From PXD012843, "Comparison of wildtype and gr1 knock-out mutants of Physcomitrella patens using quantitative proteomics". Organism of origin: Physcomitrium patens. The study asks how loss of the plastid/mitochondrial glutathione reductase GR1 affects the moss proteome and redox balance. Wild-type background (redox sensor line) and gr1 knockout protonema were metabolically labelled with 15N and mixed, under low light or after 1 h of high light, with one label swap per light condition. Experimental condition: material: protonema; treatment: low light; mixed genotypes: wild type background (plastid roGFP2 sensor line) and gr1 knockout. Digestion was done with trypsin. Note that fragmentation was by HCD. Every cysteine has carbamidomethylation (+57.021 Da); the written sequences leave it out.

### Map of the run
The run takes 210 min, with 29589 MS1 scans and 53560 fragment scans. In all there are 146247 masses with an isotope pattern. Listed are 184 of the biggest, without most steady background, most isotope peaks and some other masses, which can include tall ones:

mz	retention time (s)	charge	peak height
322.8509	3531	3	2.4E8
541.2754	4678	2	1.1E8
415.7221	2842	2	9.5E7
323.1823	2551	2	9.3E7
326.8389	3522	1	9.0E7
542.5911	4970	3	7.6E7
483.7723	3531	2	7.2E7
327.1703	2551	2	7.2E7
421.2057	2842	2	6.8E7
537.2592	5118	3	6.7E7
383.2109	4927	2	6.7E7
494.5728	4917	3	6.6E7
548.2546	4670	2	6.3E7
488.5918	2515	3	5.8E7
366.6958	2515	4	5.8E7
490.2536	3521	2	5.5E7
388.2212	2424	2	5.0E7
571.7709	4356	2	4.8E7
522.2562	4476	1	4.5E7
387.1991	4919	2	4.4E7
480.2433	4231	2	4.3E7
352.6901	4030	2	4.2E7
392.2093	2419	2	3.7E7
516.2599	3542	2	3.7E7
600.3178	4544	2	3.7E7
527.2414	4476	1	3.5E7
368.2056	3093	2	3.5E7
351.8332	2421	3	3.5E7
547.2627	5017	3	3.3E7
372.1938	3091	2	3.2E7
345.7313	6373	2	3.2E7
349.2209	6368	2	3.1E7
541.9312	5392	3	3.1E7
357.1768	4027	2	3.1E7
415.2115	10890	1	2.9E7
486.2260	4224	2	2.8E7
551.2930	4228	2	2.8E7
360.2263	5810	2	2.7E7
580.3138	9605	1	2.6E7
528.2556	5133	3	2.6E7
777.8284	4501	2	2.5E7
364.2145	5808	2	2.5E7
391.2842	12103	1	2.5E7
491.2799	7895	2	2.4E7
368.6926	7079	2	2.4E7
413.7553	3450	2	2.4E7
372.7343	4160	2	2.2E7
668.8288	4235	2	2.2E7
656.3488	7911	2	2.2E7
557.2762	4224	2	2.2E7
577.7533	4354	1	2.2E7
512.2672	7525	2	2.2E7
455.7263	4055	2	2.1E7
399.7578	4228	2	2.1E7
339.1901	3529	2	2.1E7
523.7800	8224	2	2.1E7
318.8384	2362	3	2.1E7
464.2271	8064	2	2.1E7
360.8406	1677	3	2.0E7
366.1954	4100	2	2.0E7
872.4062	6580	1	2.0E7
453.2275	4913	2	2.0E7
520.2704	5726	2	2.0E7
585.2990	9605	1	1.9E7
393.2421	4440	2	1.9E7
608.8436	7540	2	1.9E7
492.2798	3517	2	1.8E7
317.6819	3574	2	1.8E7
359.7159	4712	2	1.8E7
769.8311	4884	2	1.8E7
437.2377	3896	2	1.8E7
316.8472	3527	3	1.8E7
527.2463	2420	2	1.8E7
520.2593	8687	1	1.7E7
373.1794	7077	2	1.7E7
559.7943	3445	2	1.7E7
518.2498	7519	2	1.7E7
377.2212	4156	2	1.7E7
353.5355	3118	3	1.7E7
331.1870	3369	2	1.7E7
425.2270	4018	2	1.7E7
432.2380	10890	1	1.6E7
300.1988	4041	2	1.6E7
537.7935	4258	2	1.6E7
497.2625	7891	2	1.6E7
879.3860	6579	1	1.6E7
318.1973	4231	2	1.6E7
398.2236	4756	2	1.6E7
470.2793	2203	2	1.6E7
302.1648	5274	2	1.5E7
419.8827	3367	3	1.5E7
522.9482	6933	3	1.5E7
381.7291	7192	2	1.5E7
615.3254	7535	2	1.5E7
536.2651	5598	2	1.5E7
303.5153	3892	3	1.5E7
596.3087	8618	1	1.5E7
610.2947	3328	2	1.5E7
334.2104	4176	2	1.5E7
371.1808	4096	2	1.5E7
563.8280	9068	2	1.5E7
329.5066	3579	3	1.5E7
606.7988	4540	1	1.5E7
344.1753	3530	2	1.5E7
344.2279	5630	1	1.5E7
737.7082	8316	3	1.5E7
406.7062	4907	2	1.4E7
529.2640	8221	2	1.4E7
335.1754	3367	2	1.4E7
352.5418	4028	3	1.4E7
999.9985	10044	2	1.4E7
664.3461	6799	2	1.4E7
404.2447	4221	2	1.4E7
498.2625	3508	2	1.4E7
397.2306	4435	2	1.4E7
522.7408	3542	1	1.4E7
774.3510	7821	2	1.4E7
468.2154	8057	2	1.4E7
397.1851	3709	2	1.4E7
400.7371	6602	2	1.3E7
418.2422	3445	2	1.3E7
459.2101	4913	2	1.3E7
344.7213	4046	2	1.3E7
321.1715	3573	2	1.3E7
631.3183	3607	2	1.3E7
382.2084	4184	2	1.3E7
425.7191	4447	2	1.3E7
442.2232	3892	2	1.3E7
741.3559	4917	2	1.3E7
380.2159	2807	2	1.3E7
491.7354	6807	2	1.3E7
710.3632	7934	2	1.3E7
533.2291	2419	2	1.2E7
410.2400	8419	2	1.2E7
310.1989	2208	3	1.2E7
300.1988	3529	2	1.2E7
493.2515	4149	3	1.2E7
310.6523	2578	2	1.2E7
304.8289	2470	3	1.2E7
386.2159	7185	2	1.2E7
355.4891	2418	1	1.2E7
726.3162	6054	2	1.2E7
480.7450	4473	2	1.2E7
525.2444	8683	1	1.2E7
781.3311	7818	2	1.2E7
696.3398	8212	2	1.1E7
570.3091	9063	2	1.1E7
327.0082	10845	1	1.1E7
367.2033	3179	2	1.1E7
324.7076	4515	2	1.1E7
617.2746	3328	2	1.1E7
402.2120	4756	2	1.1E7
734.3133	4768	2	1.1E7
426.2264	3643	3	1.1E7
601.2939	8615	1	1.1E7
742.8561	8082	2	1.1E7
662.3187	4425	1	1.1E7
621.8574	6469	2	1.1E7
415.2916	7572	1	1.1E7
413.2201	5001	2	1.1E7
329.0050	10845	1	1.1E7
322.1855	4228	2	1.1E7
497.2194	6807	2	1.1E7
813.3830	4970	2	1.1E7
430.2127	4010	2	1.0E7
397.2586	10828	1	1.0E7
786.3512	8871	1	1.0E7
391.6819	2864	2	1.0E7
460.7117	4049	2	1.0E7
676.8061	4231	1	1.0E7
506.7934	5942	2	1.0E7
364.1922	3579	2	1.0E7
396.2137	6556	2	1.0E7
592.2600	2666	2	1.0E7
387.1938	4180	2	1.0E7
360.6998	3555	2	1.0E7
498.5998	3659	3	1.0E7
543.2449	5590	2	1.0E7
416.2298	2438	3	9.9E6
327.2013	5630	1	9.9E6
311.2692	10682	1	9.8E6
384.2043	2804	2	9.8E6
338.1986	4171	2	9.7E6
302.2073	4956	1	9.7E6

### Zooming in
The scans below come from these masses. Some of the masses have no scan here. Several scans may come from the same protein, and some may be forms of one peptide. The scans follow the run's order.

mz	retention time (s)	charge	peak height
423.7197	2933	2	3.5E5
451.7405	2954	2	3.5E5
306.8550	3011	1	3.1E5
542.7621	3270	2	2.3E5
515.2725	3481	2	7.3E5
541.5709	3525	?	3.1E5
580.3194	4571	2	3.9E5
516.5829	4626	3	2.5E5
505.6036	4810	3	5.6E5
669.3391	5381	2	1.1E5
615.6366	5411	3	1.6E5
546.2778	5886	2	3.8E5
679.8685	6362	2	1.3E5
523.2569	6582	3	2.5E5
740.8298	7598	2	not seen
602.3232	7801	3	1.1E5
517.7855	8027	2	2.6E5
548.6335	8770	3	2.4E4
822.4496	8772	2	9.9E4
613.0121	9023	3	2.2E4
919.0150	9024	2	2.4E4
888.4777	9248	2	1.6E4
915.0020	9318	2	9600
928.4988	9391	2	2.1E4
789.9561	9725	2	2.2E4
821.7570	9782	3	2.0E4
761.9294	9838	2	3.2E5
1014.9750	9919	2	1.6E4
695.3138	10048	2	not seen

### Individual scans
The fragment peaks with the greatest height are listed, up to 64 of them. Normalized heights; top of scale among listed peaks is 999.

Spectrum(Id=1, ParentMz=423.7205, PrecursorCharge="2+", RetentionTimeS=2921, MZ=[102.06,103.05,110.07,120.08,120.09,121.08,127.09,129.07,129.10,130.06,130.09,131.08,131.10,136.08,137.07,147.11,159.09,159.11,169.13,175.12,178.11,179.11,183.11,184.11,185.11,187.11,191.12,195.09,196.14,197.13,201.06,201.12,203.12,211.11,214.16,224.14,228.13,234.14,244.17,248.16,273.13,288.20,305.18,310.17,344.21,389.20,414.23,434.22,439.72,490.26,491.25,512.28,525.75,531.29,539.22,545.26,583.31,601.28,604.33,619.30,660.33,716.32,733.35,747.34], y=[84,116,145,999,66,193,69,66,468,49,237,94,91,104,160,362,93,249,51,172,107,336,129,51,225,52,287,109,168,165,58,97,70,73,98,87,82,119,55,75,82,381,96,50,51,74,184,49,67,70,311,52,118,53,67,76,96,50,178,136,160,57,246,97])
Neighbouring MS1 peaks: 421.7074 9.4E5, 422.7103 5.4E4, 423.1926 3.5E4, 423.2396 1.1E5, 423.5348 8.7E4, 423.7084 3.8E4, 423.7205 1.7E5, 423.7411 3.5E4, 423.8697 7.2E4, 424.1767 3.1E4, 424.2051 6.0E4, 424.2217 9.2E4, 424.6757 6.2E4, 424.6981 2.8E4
Proposed peptides:
#1 LNESDIR (90%)
Source protein: non-specific serine/threonine protein kinase (CPK1, A7X9K6)
Peak identities: 175.12: y1, 288.20: y2, 490.26: y4, 619.30: y5, 733.35: y6, 228.13: b2, 716.32: y6-NH3, 211.11: b2-NH3, 102.06: imm. E

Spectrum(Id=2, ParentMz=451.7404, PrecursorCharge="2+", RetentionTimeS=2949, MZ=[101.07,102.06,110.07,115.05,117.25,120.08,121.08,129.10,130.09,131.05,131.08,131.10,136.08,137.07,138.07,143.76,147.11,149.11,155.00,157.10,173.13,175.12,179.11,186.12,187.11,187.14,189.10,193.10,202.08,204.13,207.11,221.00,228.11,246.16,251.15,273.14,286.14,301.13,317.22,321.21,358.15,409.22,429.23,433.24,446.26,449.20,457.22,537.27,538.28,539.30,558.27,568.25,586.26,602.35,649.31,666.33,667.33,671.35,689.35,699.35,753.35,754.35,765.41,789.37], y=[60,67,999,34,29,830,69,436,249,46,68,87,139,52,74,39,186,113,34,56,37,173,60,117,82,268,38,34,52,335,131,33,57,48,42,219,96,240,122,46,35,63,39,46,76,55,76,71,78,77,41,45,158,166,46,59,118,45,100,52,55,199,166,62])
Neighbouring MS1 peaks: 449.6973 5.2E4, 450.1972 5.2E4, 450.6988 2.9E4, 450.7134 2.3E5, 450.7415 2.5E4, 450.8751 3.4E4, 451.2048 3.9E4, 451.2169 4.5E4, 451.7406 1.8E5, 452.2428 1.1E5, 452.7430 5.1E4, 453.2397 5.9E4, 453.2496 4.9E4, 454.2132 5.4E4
Proposed peptides:
#1 HYGVEIGK (99%)
Source protein: 40S ribosomal protein S8 (LOC112275267, A9T469)
Peak identities: 147.11: y1, 204.13: y2, 317.22: y3, 446.26: y4, 602.35: y6, 765.41: y7, 301.13: b2, 358.15: b3, 457.22: b4, 586.26: b5, 699.35: b6, 129.10: y1-H2O, 130.09: y1-NH3, 186.12: y2-H2O, 187.11: y2-NH3, 568.25: b5-H2O, 273.14: a2, 429.23: a4, 558.27: a5, 671.35: a6, 157.10: GV internal, 286.14: GVE internal, 449.20: YGVE internal, 102.06: imm. E, 110.07: imm. H, 136.08: imm. Y

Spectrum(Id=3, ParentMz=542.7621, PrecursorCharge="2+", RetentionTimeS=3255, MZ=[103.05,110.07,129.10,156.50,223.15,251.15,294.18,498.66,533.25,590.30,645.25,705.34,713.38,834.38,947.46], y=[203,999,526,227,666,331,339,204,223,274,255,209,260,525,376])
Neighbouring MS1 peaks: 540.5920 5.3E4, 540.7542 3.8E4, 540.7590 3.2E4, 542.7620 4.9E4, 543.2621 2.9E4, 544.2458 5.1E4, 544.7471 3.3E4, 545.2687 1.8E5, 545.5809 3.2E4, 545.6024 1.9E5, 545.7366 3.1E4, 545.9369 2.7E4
Proposed peptides:
#1 HIEDWGTAR (99%)
Source protein: Uncharacterized protein (LOC112277508, A9U005)
Peak identities: 590.30: y5, 705.34: y6, 834.38: y7, 947.46: y8, 251.15: b2, 223.15: a2, 110.07: imm. H

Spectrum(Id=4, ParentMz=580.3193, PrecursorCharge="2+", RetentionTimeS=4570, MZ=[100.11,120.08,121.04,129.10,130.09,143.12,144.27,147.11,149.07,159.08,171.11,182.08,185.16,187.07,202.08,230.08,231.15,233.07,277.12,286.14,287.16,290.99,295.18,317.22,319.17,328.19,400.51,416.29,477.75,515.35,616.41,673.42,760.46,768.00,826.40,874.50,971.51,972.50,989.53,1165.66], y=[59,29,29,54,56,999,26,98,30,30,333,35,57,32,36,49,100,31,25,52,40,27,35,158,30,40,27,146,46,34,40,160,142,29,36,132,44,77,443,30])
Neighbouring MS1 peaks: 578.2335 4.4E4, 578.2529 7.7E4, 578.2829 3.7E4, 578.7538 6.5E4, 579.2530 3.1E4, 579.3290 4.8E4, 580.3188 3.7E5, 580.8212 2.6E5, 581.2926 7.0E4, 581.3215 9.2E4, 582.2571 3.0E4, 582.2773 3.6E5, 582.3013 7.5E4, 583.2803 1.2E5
Proposed peptides:
#1 AVDNSGTVVGIK (99%)
Source protein: Proteasome subunit alpha type (LOC112278361, A9TEJ5)
Peak identities: 147.11: y1, 317.22: y3, 416.29: y4, 515.35: y5, 616.41: y6, 673.42: y7, 760.46: y8, 874.50: y9, 989.53: y10, 171.11: b2, 286.14: b3, 129.10: y1-H2O, 130.09: y1-NH3, 971.51: y10-H2O, 972.50: y10-NH3, 826.40: b9-NH3, 143.12: a2, 159.08: GT internal, 202.08: NS internal, 230.08: DN internal

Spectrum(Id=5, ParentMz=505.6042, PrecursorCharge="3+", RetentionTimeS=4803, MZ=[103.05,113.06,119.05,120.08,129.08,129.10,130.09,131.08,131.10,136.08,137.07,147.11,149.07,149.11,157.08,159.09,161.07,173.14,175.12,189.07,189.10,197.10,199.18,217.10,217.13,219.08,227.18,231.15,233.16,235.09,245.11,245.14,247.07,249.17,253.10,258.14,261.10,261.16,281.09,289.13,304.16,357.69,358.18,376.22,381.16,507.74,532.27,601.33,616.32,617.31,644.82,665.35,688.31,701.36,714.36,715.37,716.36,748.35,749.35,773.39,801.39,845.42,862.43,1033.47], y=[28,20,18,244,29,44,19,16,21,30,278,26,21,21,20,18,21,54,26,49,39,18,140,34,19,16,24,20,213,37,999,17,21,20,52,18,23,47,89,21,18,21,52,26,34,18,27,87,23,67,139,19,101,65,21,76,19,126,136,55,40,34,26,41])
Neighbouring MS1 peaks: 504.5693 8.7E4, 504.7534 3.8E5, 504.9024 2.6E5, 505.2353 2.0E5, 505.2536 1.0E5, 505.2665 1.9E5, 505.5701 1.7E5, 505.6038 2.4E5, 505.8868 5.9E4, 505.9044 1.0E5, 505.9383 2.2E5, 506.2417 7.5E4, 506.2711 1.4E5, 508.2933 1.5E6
Proposed peptides:
#1 LIGRPFDDPQTQK (99%)
Source protein: Uncharacterized protein (LOC112275610, A0A7I4FJL9)
Peak identities: 147.11: y1, 376.22: y3, 601.33: y5, 716.36: y6, 644.82: y11²⁺, 701.36: y12²⁺, 227.18: b2, 129.10: y1-H2O, 130.09: y1-NH3, 258.14: y2-NH3, 199.18: a2, 120.08: imm. F

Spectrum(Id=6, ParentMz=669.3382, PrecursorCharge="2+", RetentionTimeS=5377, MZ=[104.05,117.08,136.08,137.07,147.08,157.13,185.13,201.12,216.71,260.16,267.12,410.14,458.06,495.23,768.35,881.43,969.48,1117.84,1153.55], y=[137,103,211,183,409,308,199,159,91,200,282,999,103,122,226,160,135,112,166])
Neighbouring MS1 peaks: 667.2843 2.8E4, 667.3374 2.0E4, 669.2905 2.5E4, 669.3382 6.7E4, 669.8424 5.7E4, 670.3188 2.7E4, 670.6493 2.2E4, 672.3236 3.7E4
Proposed peptides:
#1 ALGQSLYDANTGK (90%)
Source protein: monogalactosyldiacylglycerol synthase (LOC112295608, A9RX21)
Peak identities: 768.35: y7, 881.43: y8, 1153.55: y11, 185.13: b2, 157.13: a2, 136.08: imm. Y

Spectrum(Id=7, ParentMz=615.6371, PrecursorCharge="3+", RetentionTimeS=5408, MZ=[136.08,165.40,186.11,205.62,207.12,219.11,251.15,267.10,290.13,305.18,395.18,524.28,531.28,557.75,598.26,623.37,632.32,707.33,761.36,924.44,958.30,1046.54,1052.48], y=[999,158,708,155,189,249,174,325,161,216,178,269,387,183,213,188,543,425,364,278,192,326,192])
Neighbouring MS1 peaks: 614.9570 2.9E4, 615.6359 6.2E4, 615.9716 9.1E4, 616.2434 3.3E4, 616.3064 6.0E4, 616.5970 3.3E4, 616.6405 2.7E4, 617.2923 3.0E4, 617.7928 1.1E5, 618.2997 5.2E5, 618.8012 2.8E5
Proposed peptides:
#1 KTDAGYALTYETPEGTK (90%)
Source protein: Protoporphyrinogen oxidase (LOC112286442, A0A2K1LAX3)
Peak identities: 305.18: y3, 531.28: y5, 632.32: y6, 761.36: y7, 924.44: y8, 707.33: b7, 136.08: imm. Y

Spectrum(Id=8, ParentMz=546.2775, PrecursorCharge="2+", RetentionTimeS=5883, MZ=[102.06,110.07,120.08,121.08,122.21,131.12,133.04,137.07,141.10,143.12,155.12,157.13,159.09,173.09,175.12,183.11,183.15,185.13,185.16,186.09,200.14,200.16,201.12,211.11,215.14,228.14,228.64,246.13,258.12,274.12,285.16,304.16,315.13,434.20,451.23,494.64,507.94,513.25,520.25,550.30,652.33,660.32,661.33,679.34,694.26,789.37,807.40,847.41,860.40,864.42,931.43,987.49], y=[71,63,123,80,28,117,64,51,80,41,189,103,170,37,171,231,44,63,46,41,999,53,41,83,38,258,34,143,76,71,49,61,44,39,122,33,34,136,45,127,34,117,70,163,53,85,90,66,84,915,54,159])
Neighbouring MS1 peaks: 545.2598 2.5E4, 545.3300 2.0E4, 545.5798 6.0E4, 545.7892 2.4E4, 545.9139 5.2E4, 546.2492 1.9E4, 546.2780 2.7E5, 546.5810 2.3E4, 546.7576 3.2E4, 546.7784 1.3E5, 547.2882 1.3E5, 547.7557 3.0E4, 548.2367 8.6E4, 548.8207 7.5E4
Proposed peptides:
#1 NLGQEVFER (99%)
Source protein: Protoporphyrinogen oxidase (LOC112286442, A0A2K1LAX3)
Peak identities: 175.12: y1, 304.16: y2, 451.23: y3, 550.30: y4, 679.34: y5, 807.40: y6, 864.42: y7, 228.14: b2, 285.16: b3, 434.20: y3-NH3, 661.33: y5-H2O, 847.41: y7-NH3, 211.11: b2-NH3, 200.14: a2, 186.09: GQ internal, 315.13: GQE internal, 102.06: imm. E, 120.08: imm. F

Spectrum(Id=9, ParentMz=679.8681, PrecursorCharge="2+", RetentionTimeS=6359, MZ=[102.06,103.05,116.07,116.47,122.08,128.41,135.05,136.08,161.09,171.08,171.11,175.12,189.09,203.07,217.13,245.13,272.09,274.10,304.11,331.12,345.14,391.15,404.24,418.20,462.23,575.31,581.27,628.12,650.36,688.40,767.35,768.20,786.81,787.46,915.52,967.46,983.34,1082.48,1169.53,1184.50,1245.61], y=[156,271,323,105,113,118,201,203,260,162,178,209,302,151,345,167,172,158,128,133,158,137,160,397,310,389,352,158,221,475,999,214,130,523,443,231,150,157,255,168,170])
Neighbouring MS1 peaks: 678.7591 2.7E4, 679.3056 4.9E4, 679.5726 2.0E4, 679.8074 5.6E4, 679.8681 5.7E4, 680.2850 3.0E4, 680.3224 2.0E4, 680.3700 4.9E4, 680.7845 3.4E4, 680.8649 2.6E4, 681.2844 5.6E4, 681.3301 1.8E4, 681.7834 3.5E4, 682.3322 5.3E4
Proposed peptides:
#1 IGSDAQVIIGTER (99%)
Source protein: non-reducing end alpha-L-arabinofuranosidase (LOC112293280, A0A2K1J833)
Peak identities: 175.12: y1, 462.23: y4, 575.31: y5, 688.40: y6, 787.46: y7, 915.52: y8, 171.11: b2, 274.10: SDA internal, 331.12: GSDA internal, 102.06: imm. E

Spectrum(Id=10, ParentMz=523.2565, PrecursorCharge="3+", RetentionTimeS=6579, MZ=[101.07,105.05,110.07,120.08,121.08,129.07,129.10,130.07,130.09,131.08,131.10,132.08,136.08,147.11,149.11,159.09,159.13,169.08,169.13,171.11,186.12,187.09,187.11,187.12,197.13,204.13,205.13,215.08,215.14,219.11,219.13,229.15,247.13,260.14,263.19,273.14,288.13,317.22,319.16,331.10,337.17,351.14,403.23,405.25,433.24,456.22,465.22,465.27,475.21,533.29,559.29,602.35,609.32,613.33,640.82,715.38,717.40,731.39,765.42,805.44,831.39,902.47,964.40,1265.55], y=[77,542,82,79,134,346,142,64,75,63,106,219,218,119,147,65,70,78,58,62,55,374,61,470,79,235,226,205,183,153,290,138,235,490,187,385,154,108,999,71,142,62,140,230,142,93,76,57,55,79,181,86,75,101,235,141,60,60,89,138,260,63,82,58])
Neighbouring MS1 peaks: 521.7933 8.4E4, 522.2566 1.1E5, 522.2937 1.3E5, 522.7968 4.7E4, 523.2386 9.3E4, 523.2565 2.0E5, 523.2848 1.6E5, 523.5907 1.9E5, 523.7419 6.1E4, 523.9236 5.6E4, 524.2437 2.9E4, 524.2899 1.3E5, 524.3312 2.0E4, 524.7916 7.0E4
Relative to scan 2, this peptide measures about 665.28 Da heavier. Recurring here: that scan's y1, y2, y3, y6 and y7.
Proposed peptides:
#1 TWYSQHYGVEIGK (99%)
Source protein: 40S ribosomal protein S8 (LOC112275267, A9T469)
Peak identities: 147.11: y1, 204.13: y2, 317.22: y3, 602.35: y6, 765.42: y7, 902.47: y8, 559.29: y10²⁺, 640.82: y11²⁺, 288.13: b2, 129.10: y1-H2O, 130.09: y1-NH3, 186.12: y2-H2O, 187.11: y2-NH3, 260.14: a2, 101.07: imm. Q, 110.07: imm. H, 136.08: imm. Y, 159.09: imm. W

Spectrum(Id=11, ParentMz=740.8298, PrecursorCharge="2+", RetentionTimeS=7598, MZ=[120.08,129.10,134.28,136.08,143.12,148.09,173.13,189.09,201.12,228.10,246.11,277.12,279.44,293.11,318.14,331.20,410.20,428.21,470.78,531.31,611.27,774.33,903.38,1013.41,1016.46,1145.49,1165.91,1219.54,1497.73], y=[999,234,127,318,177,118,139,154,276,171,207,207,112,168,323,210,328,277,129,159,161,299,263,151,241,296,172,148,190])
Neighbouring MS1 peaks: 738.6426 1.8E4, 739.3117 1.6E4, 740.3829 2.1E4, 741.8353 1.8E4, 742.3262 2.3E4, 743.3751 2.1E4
Proposed peptides:
#1 STFELEYGDEYK (99%)
Source protein: monogalactosyldiacylglycerol synthase (LOC112295608, A9RX21)
Peak identities: 611.27: y5, 774.33: y6, 903.38: y7, 1016.46: y8, 1145.49: y9, 189.09: b2, 129.10: y1-H2O, 318.14: b3-H2O, 277.12: FE internal, 293.11: EY internal, 120.08: imm. F, 136.08: imm. Y

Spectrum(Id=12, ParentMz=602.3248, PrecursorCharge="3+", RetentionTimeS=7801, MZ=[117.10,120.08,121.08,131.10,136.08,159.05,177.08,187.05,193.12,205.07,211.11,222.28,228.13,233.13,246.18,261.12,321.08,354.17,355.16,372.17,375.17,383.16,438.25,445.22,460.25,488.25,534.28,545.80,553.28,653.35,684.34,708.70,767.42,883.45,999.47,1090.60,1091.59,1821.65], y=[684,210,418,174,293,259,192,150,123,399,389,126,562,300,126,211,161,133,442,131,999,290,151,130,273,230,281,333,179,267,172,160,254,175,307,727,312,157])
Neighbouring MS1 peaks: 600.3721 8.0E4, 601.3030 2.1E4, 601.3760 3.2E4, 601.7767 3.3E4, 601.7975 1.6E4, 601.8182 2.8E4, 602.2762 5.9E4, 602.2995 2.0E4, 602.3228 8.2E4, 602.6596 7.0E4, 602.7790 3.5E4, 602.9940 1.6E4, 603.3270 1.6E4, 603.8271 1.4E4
Proposed peptides:
#1 VQPYNLPPVLGDHEVK (90%)
Source protein: Enoyl reductase (ER) domain-containing protein (LOC112291657, A9RYI0)
Peak identities: 246.18: y2, 684.34: y6, 1090.60: y10, 545.80: y10²⁺, 228.13: b2, 488.25: b4, 211.11: b2-NH3, 460.25: a4, 375.17: PYN internal, 136.08: imm. Y

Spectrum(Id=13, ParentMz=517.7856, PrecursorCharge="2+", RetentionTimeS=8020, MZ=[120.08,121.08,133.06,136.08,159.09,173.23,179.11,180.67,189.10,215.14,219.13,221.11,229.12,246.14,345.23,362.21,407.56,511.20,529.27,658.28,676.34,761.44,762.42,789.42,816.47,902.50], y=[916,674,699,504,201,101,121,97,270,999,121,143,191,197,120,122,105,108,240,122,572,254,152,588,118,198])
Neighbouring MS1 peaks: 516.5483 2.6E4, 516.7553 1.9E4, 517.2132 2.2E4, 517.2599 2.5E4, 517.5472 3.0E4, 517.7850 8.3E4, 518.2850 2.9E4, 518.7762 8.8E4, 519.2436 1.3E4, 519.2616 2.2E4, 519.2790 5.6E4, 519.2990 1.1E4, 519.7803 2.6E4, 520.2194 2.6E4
Proposed peptides:
#1 RSDGIFIIN (99%)
Source protein: Small ribosomal subunit protein uS2 (LOC112290941, A0A2K1JHY8)
Peak identities: 133.06: y1, 246.14: y2, 529.27: b5, 676.34: b6, 789.42: b7, 902.50: b8, 229.12: y2-NH3, 120.08: imm. F

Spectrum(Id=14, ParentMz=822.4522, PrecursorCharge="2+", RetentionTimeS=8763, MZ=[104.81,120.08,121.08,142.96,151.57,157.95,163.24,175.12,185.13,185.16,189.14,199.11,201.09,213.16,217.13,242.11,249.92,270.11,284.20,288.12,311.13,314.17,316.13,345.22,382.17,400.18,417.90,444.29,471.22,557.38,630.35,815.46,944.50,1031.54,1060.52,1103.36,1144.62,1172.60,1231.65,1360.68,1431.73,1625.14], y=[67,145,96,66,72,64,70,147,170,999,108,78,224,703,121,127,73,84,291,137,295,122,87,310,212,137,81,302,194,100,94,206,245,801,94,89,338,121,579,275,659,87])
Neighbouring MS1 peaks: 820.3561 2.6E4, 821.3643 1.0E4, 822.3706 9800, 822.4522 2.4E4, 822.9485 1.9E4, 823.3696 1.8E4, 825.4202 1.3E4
Proposed peptides:
#1 VIAESLSEEEIVGLR (90%)
Source protein: non-specific serine/threonine protein kinase (CPK1, A7X9K6)
Peak identities: 175.12: y1, 345.22: y3, 444.29: y4, 557.38: y5, 815.46: y7, 944.50: y8, 1031.54: y9, 1144.62: y10, 1231.65: y11, 1360.68: y12, 1431.73: y13, 213.16: b2, 284.20: b3, 185.16: a2, 185.13: IA internal, 201.09: AE internal, 270.11: AES-H2O internal, 288.12: AES internal, 314.17: IAE internal

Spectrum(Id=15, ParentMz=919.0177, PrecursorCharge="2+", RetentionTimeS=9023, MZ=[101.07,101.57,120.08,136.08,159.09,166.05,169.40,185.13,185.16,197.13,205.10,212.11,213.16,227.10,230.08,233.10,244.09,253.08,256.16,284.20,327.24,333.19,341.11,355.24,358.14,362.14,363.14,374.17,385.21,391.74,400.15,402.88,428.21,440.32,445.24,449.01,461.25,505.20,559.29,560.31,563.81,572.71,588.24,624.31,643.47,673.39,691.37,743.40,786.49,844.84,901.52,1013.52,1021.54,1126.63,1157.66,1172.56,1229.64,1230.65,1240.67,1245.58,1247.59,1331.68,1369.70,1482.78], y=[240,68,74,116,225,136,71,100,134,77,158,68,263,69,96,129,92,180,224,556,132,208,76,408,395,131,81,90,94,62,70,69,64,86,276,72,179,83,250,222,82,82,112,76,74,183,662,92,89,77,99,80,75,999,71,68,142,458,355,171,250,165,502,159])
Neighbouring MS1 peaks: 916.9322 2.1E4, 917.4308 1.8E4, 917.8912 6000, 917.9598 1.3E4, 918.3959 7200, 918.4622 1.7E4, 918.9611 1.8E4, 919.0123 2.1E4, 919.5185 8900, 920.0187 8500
Proposed peptides:
#1 VIAAIENPQDIIVQSAR (99%)
Source protein: Small ribosomal subunit protein uS2 (LOC112290941, A0A2K1JHY8)
Peak identities: 333.19: y3, 461.25: y4, 560.31: y5, 786.49: y7, 901.52: y8, 1126.63: y10, 563.81: y10²⁺, 1240.67: y11, 1369.70: y12, 1482.78: y13, 213.16: b2, 284.20: b3, 355.24: b4, 185.16: a2, 327.24: a4, 256.16: IAA internal, 385.21: AAIE internal, 101.07: imm. Q

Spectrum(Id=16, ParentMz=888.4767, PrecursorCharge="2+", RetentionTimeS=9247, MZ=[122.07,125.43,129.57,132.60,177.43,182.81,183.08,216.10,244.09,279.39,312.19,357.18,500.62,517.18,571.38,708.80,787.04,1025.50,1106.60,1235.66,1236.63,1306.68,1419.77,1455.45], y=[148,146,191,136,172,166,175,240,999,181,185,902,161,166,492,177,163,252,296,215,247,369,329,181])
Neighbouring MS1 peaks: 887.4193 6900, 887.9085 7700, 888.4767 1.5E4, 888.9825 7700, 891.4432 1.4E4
Proposed peptides:
#1 NEILAESEFATPTIIK (90%)
Source protein: NADH-ubiquinone oxidoreductase chain 5 (nad5, Q1XGB7)
Peak identities: 571.38: y5, 1106.60: y10, 1235.66: y11, 1306.68: y12, 1419.77: y13, 244.09: b2, 357.18: b3, 216.10: a2, 312.19: PTI internal

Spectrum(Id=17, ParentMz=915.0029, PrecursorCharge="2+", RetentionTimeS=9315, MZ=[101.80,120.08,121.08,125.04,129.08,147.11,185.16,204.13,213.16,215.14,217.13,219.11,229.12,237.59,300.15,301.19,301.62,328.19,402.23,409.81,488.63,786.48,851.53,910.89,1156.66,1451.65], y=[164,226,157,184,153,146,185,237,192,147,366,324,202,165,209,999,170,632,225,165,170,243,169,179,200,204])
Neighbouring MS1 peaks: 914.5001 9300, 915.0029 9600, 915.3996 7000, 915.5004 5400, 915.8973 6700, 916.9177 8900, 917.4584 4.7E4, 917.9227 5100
Proposed peptides:
#1 LVDLACEQLTLVATPGK as its M+1 isotope (99%)
Source protein: Alpha-MPP (LOC112280315, A9SG19)
Peak identities: 147.11: y1, 204.13: y2, 301.19: y3, 402.23: y4, 786.48: y8, 1156.66: y11, 213.16: b2, 328.19: b3, 185.16: a2, 215.14: LT internal, 229.12: DL internal, 300.15: DLA internal

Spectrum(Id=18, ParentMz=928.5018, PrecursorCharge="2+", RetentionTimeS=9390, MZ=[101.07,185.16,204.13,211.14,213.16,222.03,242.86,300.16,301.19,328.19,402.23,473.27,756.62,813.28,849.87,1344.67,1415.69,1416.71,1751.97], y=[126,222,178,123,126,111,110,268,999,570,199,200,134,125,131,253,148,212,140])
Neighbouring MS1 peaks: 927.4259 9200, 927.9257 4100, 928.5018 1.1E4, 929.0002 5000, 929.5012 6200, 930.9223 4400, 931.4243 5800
Proposed peptides:
#1 LVDLACEQLELVATPGK (90%)
Source protein: a variant or close relative of Alpha-MPP (LOC112280315, A9SG19)
Peak identities: 204.13: y2, 301.19: y3, 402.23: y4, 473.27: y5, 1344.67: y12, 1415.69: y13, 213.16: b2, 328.19: b3, 185.16: a2, 300.16: DLA internal, 101.07: imm. Q

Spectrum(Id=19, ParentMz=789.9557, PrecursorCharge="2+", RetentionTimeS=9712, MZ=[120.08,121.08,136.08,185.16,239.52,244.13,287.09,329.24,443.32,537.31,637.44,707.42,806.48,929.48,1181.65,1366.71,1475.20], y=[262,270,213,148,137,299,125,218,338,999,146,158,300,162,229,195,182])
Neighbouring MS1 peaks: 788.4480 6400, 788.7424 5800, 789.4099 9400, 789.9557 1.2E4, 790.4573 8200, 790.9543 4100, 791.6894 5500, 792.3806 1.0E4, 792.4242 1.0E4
Proposed peptides:
#1 VLGQFDLVGIPPAPR (90%)
Source protein: Uncharacterized protein (LOC112275610, A0A7I4FJL9)
Peak identities: 537.31: y5, 707.42: y7, 806.48: y8, 1181.65: y11, 185.16: a2, 120.08: imm. F

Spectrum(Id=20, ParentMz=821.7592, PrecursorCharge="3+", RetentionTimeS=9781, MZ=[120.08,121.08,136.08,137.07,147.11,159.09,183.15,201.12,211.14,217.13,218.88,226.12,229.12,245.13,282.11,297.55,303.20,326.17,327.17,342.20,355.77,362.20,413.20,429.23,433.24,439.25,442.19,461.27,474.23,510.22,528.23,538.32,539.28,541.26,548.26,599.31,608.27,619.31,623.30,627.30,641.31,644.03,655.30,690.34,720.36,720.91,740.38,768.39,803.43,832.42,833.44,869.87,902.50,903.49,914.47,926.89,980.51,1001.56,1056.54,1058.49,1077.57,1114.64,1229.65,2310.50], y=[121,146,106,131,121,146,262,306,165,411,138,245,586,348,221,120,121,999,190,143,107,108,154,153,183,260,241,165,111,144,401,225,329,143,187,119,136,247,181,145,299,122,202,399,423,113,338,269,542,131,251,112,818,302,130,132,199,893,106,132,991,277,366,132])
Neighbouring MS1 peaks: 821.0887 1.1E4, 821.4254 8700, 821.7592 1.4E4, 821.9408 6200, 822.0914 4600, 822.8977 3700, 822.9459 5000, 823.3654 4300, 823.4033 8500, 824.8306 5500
Proposed peptides:
#1 VELSSTPQTDVNLPFITADASGAK as its M+2 isotope (98%)
Source protein: Uncharacterized protein (LOC112275610, A0A7I4FJL9)
Peak identities: 147.11: y1, 362.20: y4, 433.24: y5, 548.26: y6, 619.31: y7, 720.36: y8, 833.44: y9, 980.51: y10, 1077.57: y11, 539.28: y11²⁺, 229.12: b2, 342.20: b3, 429.23: b4, 1058.49: b10, 914.47: y18-NH3²⁺, 599.31: b6-H2O, 201.12: a2, 327.17: TPQ internal, 442.19: PQTD internal, 541.26: PQTDV internal, 655.30: PQTDVN internal, 120.08: imm. F

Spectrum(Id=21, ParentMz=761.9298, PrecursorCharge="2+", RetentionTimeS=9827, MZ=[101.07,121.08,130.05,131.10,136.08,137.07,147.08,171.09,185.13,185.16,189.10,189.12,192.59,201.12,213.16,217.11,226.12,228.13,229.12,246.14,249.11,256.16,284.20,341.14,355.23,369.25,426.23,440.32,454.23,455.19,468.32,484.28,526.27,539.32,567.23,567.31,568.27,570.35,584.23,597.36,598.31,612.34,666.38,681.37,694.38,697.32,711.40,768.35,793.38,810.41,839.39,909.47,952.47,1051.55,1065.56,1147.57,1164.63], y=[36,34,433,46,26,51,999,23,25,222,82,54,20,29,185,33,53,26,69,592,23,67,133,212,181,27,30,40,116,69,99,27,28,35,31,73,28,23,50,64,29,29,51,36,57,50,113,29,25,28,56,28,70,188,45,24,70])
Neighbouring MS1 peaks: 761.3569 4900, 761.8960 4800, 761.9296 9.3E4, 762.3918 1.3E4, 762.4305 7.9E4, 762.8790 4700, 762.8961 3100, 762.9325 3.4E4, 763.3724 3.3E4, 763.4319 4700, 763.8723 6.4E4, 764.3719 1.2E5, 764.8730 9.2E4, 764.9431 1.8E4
Compared with scan 15, the neutral mass is about 314.18 Da lighter. Recurring here: scan 15's b2, b3 and b4.
Proposed peptides:
#1 VIAAIENPQDIIVQ (99%)
Source protein: Small ribosomal subunit protein uS2 (LOC112290941, A0A2K1JHY8)
Peak identities: 147.08: y1, 246.14: y2, 213.16: b2, 284.20: b3, 355.23: b4, 468.32: b5, 597.36: b6, 711.40: b7, 1051.55: b10, 1164.63: b11, 130.05: y1-NH3, 228.13: y2-H2O, 229.12: y2-NH3, 909.47: y8-NH3, 694.38: b7-NH3, 185.16: a2, 440.32: a5, 185.13: IA internal, 226.12: PQ internal, 256.16: IAA internal, 341.14: ENP internal, 454.23: IENP internal, 455.19: NPQD internal, 567.31: PQDII internal, 666.38: PQDIIV internal, 101.07: imm. Q

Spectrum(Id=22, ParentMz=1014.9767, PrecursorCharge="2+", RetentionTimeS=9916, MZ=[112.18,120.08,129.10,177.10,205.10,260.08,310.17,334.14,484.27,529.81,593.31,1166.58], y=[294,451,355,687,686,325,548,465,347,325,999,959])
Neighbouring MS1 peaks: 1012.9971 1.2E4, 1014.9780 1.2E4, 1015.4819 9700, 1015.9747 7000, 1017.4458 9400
Proposed peptides:
#1 GFEAGGQDTPSIFEPWYK (90%)
Source protein: non-reducing end alpha-L-arabinofuranosidase (LOC112293280, A0A2K1J833)
Peak identities: 310.17: y2, 593.31: y4, 1166.58: y9, 205.10: b2, 334.14: b3, 129.10: y1-H2O, 177.10: a2, 120.08: imm. F

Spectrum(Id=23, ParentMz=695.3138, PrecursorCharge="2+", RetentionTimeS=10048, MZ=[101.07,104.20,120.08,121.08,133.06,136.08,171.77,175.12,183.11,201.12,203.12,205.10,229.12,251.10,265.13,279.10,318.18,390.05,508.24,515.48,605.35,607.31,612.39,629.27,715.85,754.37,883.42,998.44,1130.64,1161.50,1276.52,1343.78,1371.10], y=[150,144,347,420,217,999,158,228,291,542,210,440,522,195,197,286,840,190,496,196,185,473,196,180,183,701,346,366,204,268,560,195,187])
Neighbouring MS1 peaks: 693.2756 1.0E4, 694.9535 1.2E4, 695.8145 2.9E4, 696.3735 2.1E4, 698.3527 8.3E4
Proposed peptides:
#1 IDYDEFVAMMR (99%)
Source protein: non-specific serine/threonine protein kinase (CPK1, A7X9K6)
Peak identities: 175.12: y1, 508.24: y4, 607.31: y5, 754.37: y6, 883.42: y7, 998.44: y8, 1161.50: y9, 1276.52: y10, 229.12: b2, 201.12: a2, 251.10: DY-CO internal, 279.10: DY internal, 318.18: FVA internal, 120.08: imm. F, 136.08: imm. Y

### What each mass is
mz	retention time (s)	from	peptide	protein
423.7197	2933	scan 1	LNESDIR	CPK1
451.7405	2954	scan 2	HYGVEIGK	40S ribosomal protein S8 (A9T469)
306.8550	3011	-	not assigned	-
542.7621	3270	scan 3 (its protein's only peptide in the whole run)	HIEDWGTAR	Uncharacterized protein (A9U005) (rests on one peptide)
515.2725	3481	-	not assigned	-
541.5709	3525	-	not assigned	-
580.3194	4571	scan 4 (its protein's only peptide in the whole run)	AVDNSGTVVGIK	Proteasome subunit alpha type (A9TEJ5) (rests on one peptide)
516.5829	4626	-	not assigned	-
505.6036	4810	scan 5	LIGRPFDDPQTQK	Uncharacterized protein (A0A7I4FJL9)
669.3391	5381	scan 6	ALGQSLYDANTGK	monogalactosyldiacylglycerol synthase (A9RX21)
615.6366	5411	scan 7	KTDAGYALTYETPEGTK	Protoporphyrinogen oxidase (A0A2K1LAX3)
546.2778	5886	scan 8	NLGQEVFER	Protoporphyrinogen oxidase (A0A2K1LAX3)
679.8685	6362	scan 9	IGSDAQVIIGTER	non-reducing end alpha-L-arabinofuranosidase (A0A2K1J833)
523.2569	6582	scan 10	TWYSQHYGVEIGK	40S ribosomal protein S8 (A9T469)
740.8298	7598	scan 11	STFELEYGDEYK	monogalactosyldiacylglycerol synthase (A9RX21)
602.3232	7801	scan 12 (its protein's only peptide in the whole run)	VQPYNLPPVLGDHEVK	Enoyl reductase (ER) domain-containing protein (A9RYI0) (rests on one peptide)
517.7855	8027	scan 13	RSDGIFIIN	Small ribosomal subunit protein uS2 (A0A2K1JHY8)
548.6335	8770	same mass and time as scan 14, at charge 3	VIAESLSEEEIVGLR	CPK1
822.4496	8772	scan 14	VIAESLSEEEIVGLR	CPK1
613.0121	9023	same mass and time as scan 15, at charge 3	VIAAIENPQDIIVQSAR	Small ribosomal subunit protein uS2 (A0A2K1JHY8)
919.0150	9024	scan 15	VIAAIENPQDIIVQSAR	Small ribosomal subunit protein uS2 (A0A2K1JHY8)
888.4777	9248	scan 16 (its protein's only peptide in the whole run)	NEILAESEFATPTIIK	nad5 (rests on one peptide)
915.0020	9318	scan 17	LVDLACEQLTLVATPGK as its M+1 isotope	Alpha-MPP (A9SG19)
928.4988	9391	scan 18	LVDLACEQLELVATPGK	a variant or close relative of Alpha-MPP (A9SG19)
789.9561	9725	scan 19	VLGQFDLVGIPPAPR	Uncharacterized protein (A0A7I4FJL9)
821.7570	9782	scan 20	VELSSTPQTDVNLPFITADASGAK as its M+2 isotope	Uncharacterized protein (A0A7I4FJL9)
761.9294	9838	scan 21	VIAAIENPQDIIVQ	Small ribosomal subunit protein uS2 (A0A2K1JHY8)
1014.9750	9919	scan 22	GFEAGGQDTPSIFEPWYK	non-reducing end alpha-L-arabinofuranosidase (A0A2K1J833)
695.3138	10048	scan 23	IDYDEFVAMMR	CPK1

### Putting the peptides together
- Scans 1, 14 and 23: 3 peptides of non-specific serine/threonine protein kinase (CPK1, A7X9K6). These scans cover residues 386-400, 430-436 and 521-531 of its 549 residues.
- Scans 2 and 10: 2 peptides of 40S ribosomal protein S8 (LOC112275267, A9T469). These scans cover residues 112-124 of its 216 residues.
- Scans 5, 19 and 20: 3 peptides of Uncharacterized protein (LOC112275610, A0A7I4FJL9). These scans cover residues 125-137, 318-341 and 500-514 of its 791 residues.
- Scans 6 and 11: 2 peptides of monogalactosyldiacylglycerol synthase (LOC112295608, A9RX21). These scans cover residues 180-191 and 384-396 of its 554 residues.
- Scans 7 and 8: 2 peptides of Protoporphyrinogen oxidase (LOC112286442, A0A2K1LAX3). These scans cover residues 231-239 and 339-355 of its 570 residues.
- Scans 9 and 22: 2 peptides of non-reducing end alpha-L-arabinofuranosidase (LOC112293280, A0A2K1J833). These scans cover residues 91-121 of its 695 residues.
- Scans 13, 15 and 21: 3 peptides of Small ribosomal subunit protein uS2 (LOC112290941, A0A2K1JHY8). These scans cover residues 33-41 and 55-71 of its 310 residues.
- Scans 17 and 18: 2 peptides of Alpha-MPP (LOC112280315, A9SG19) or of its close relatives.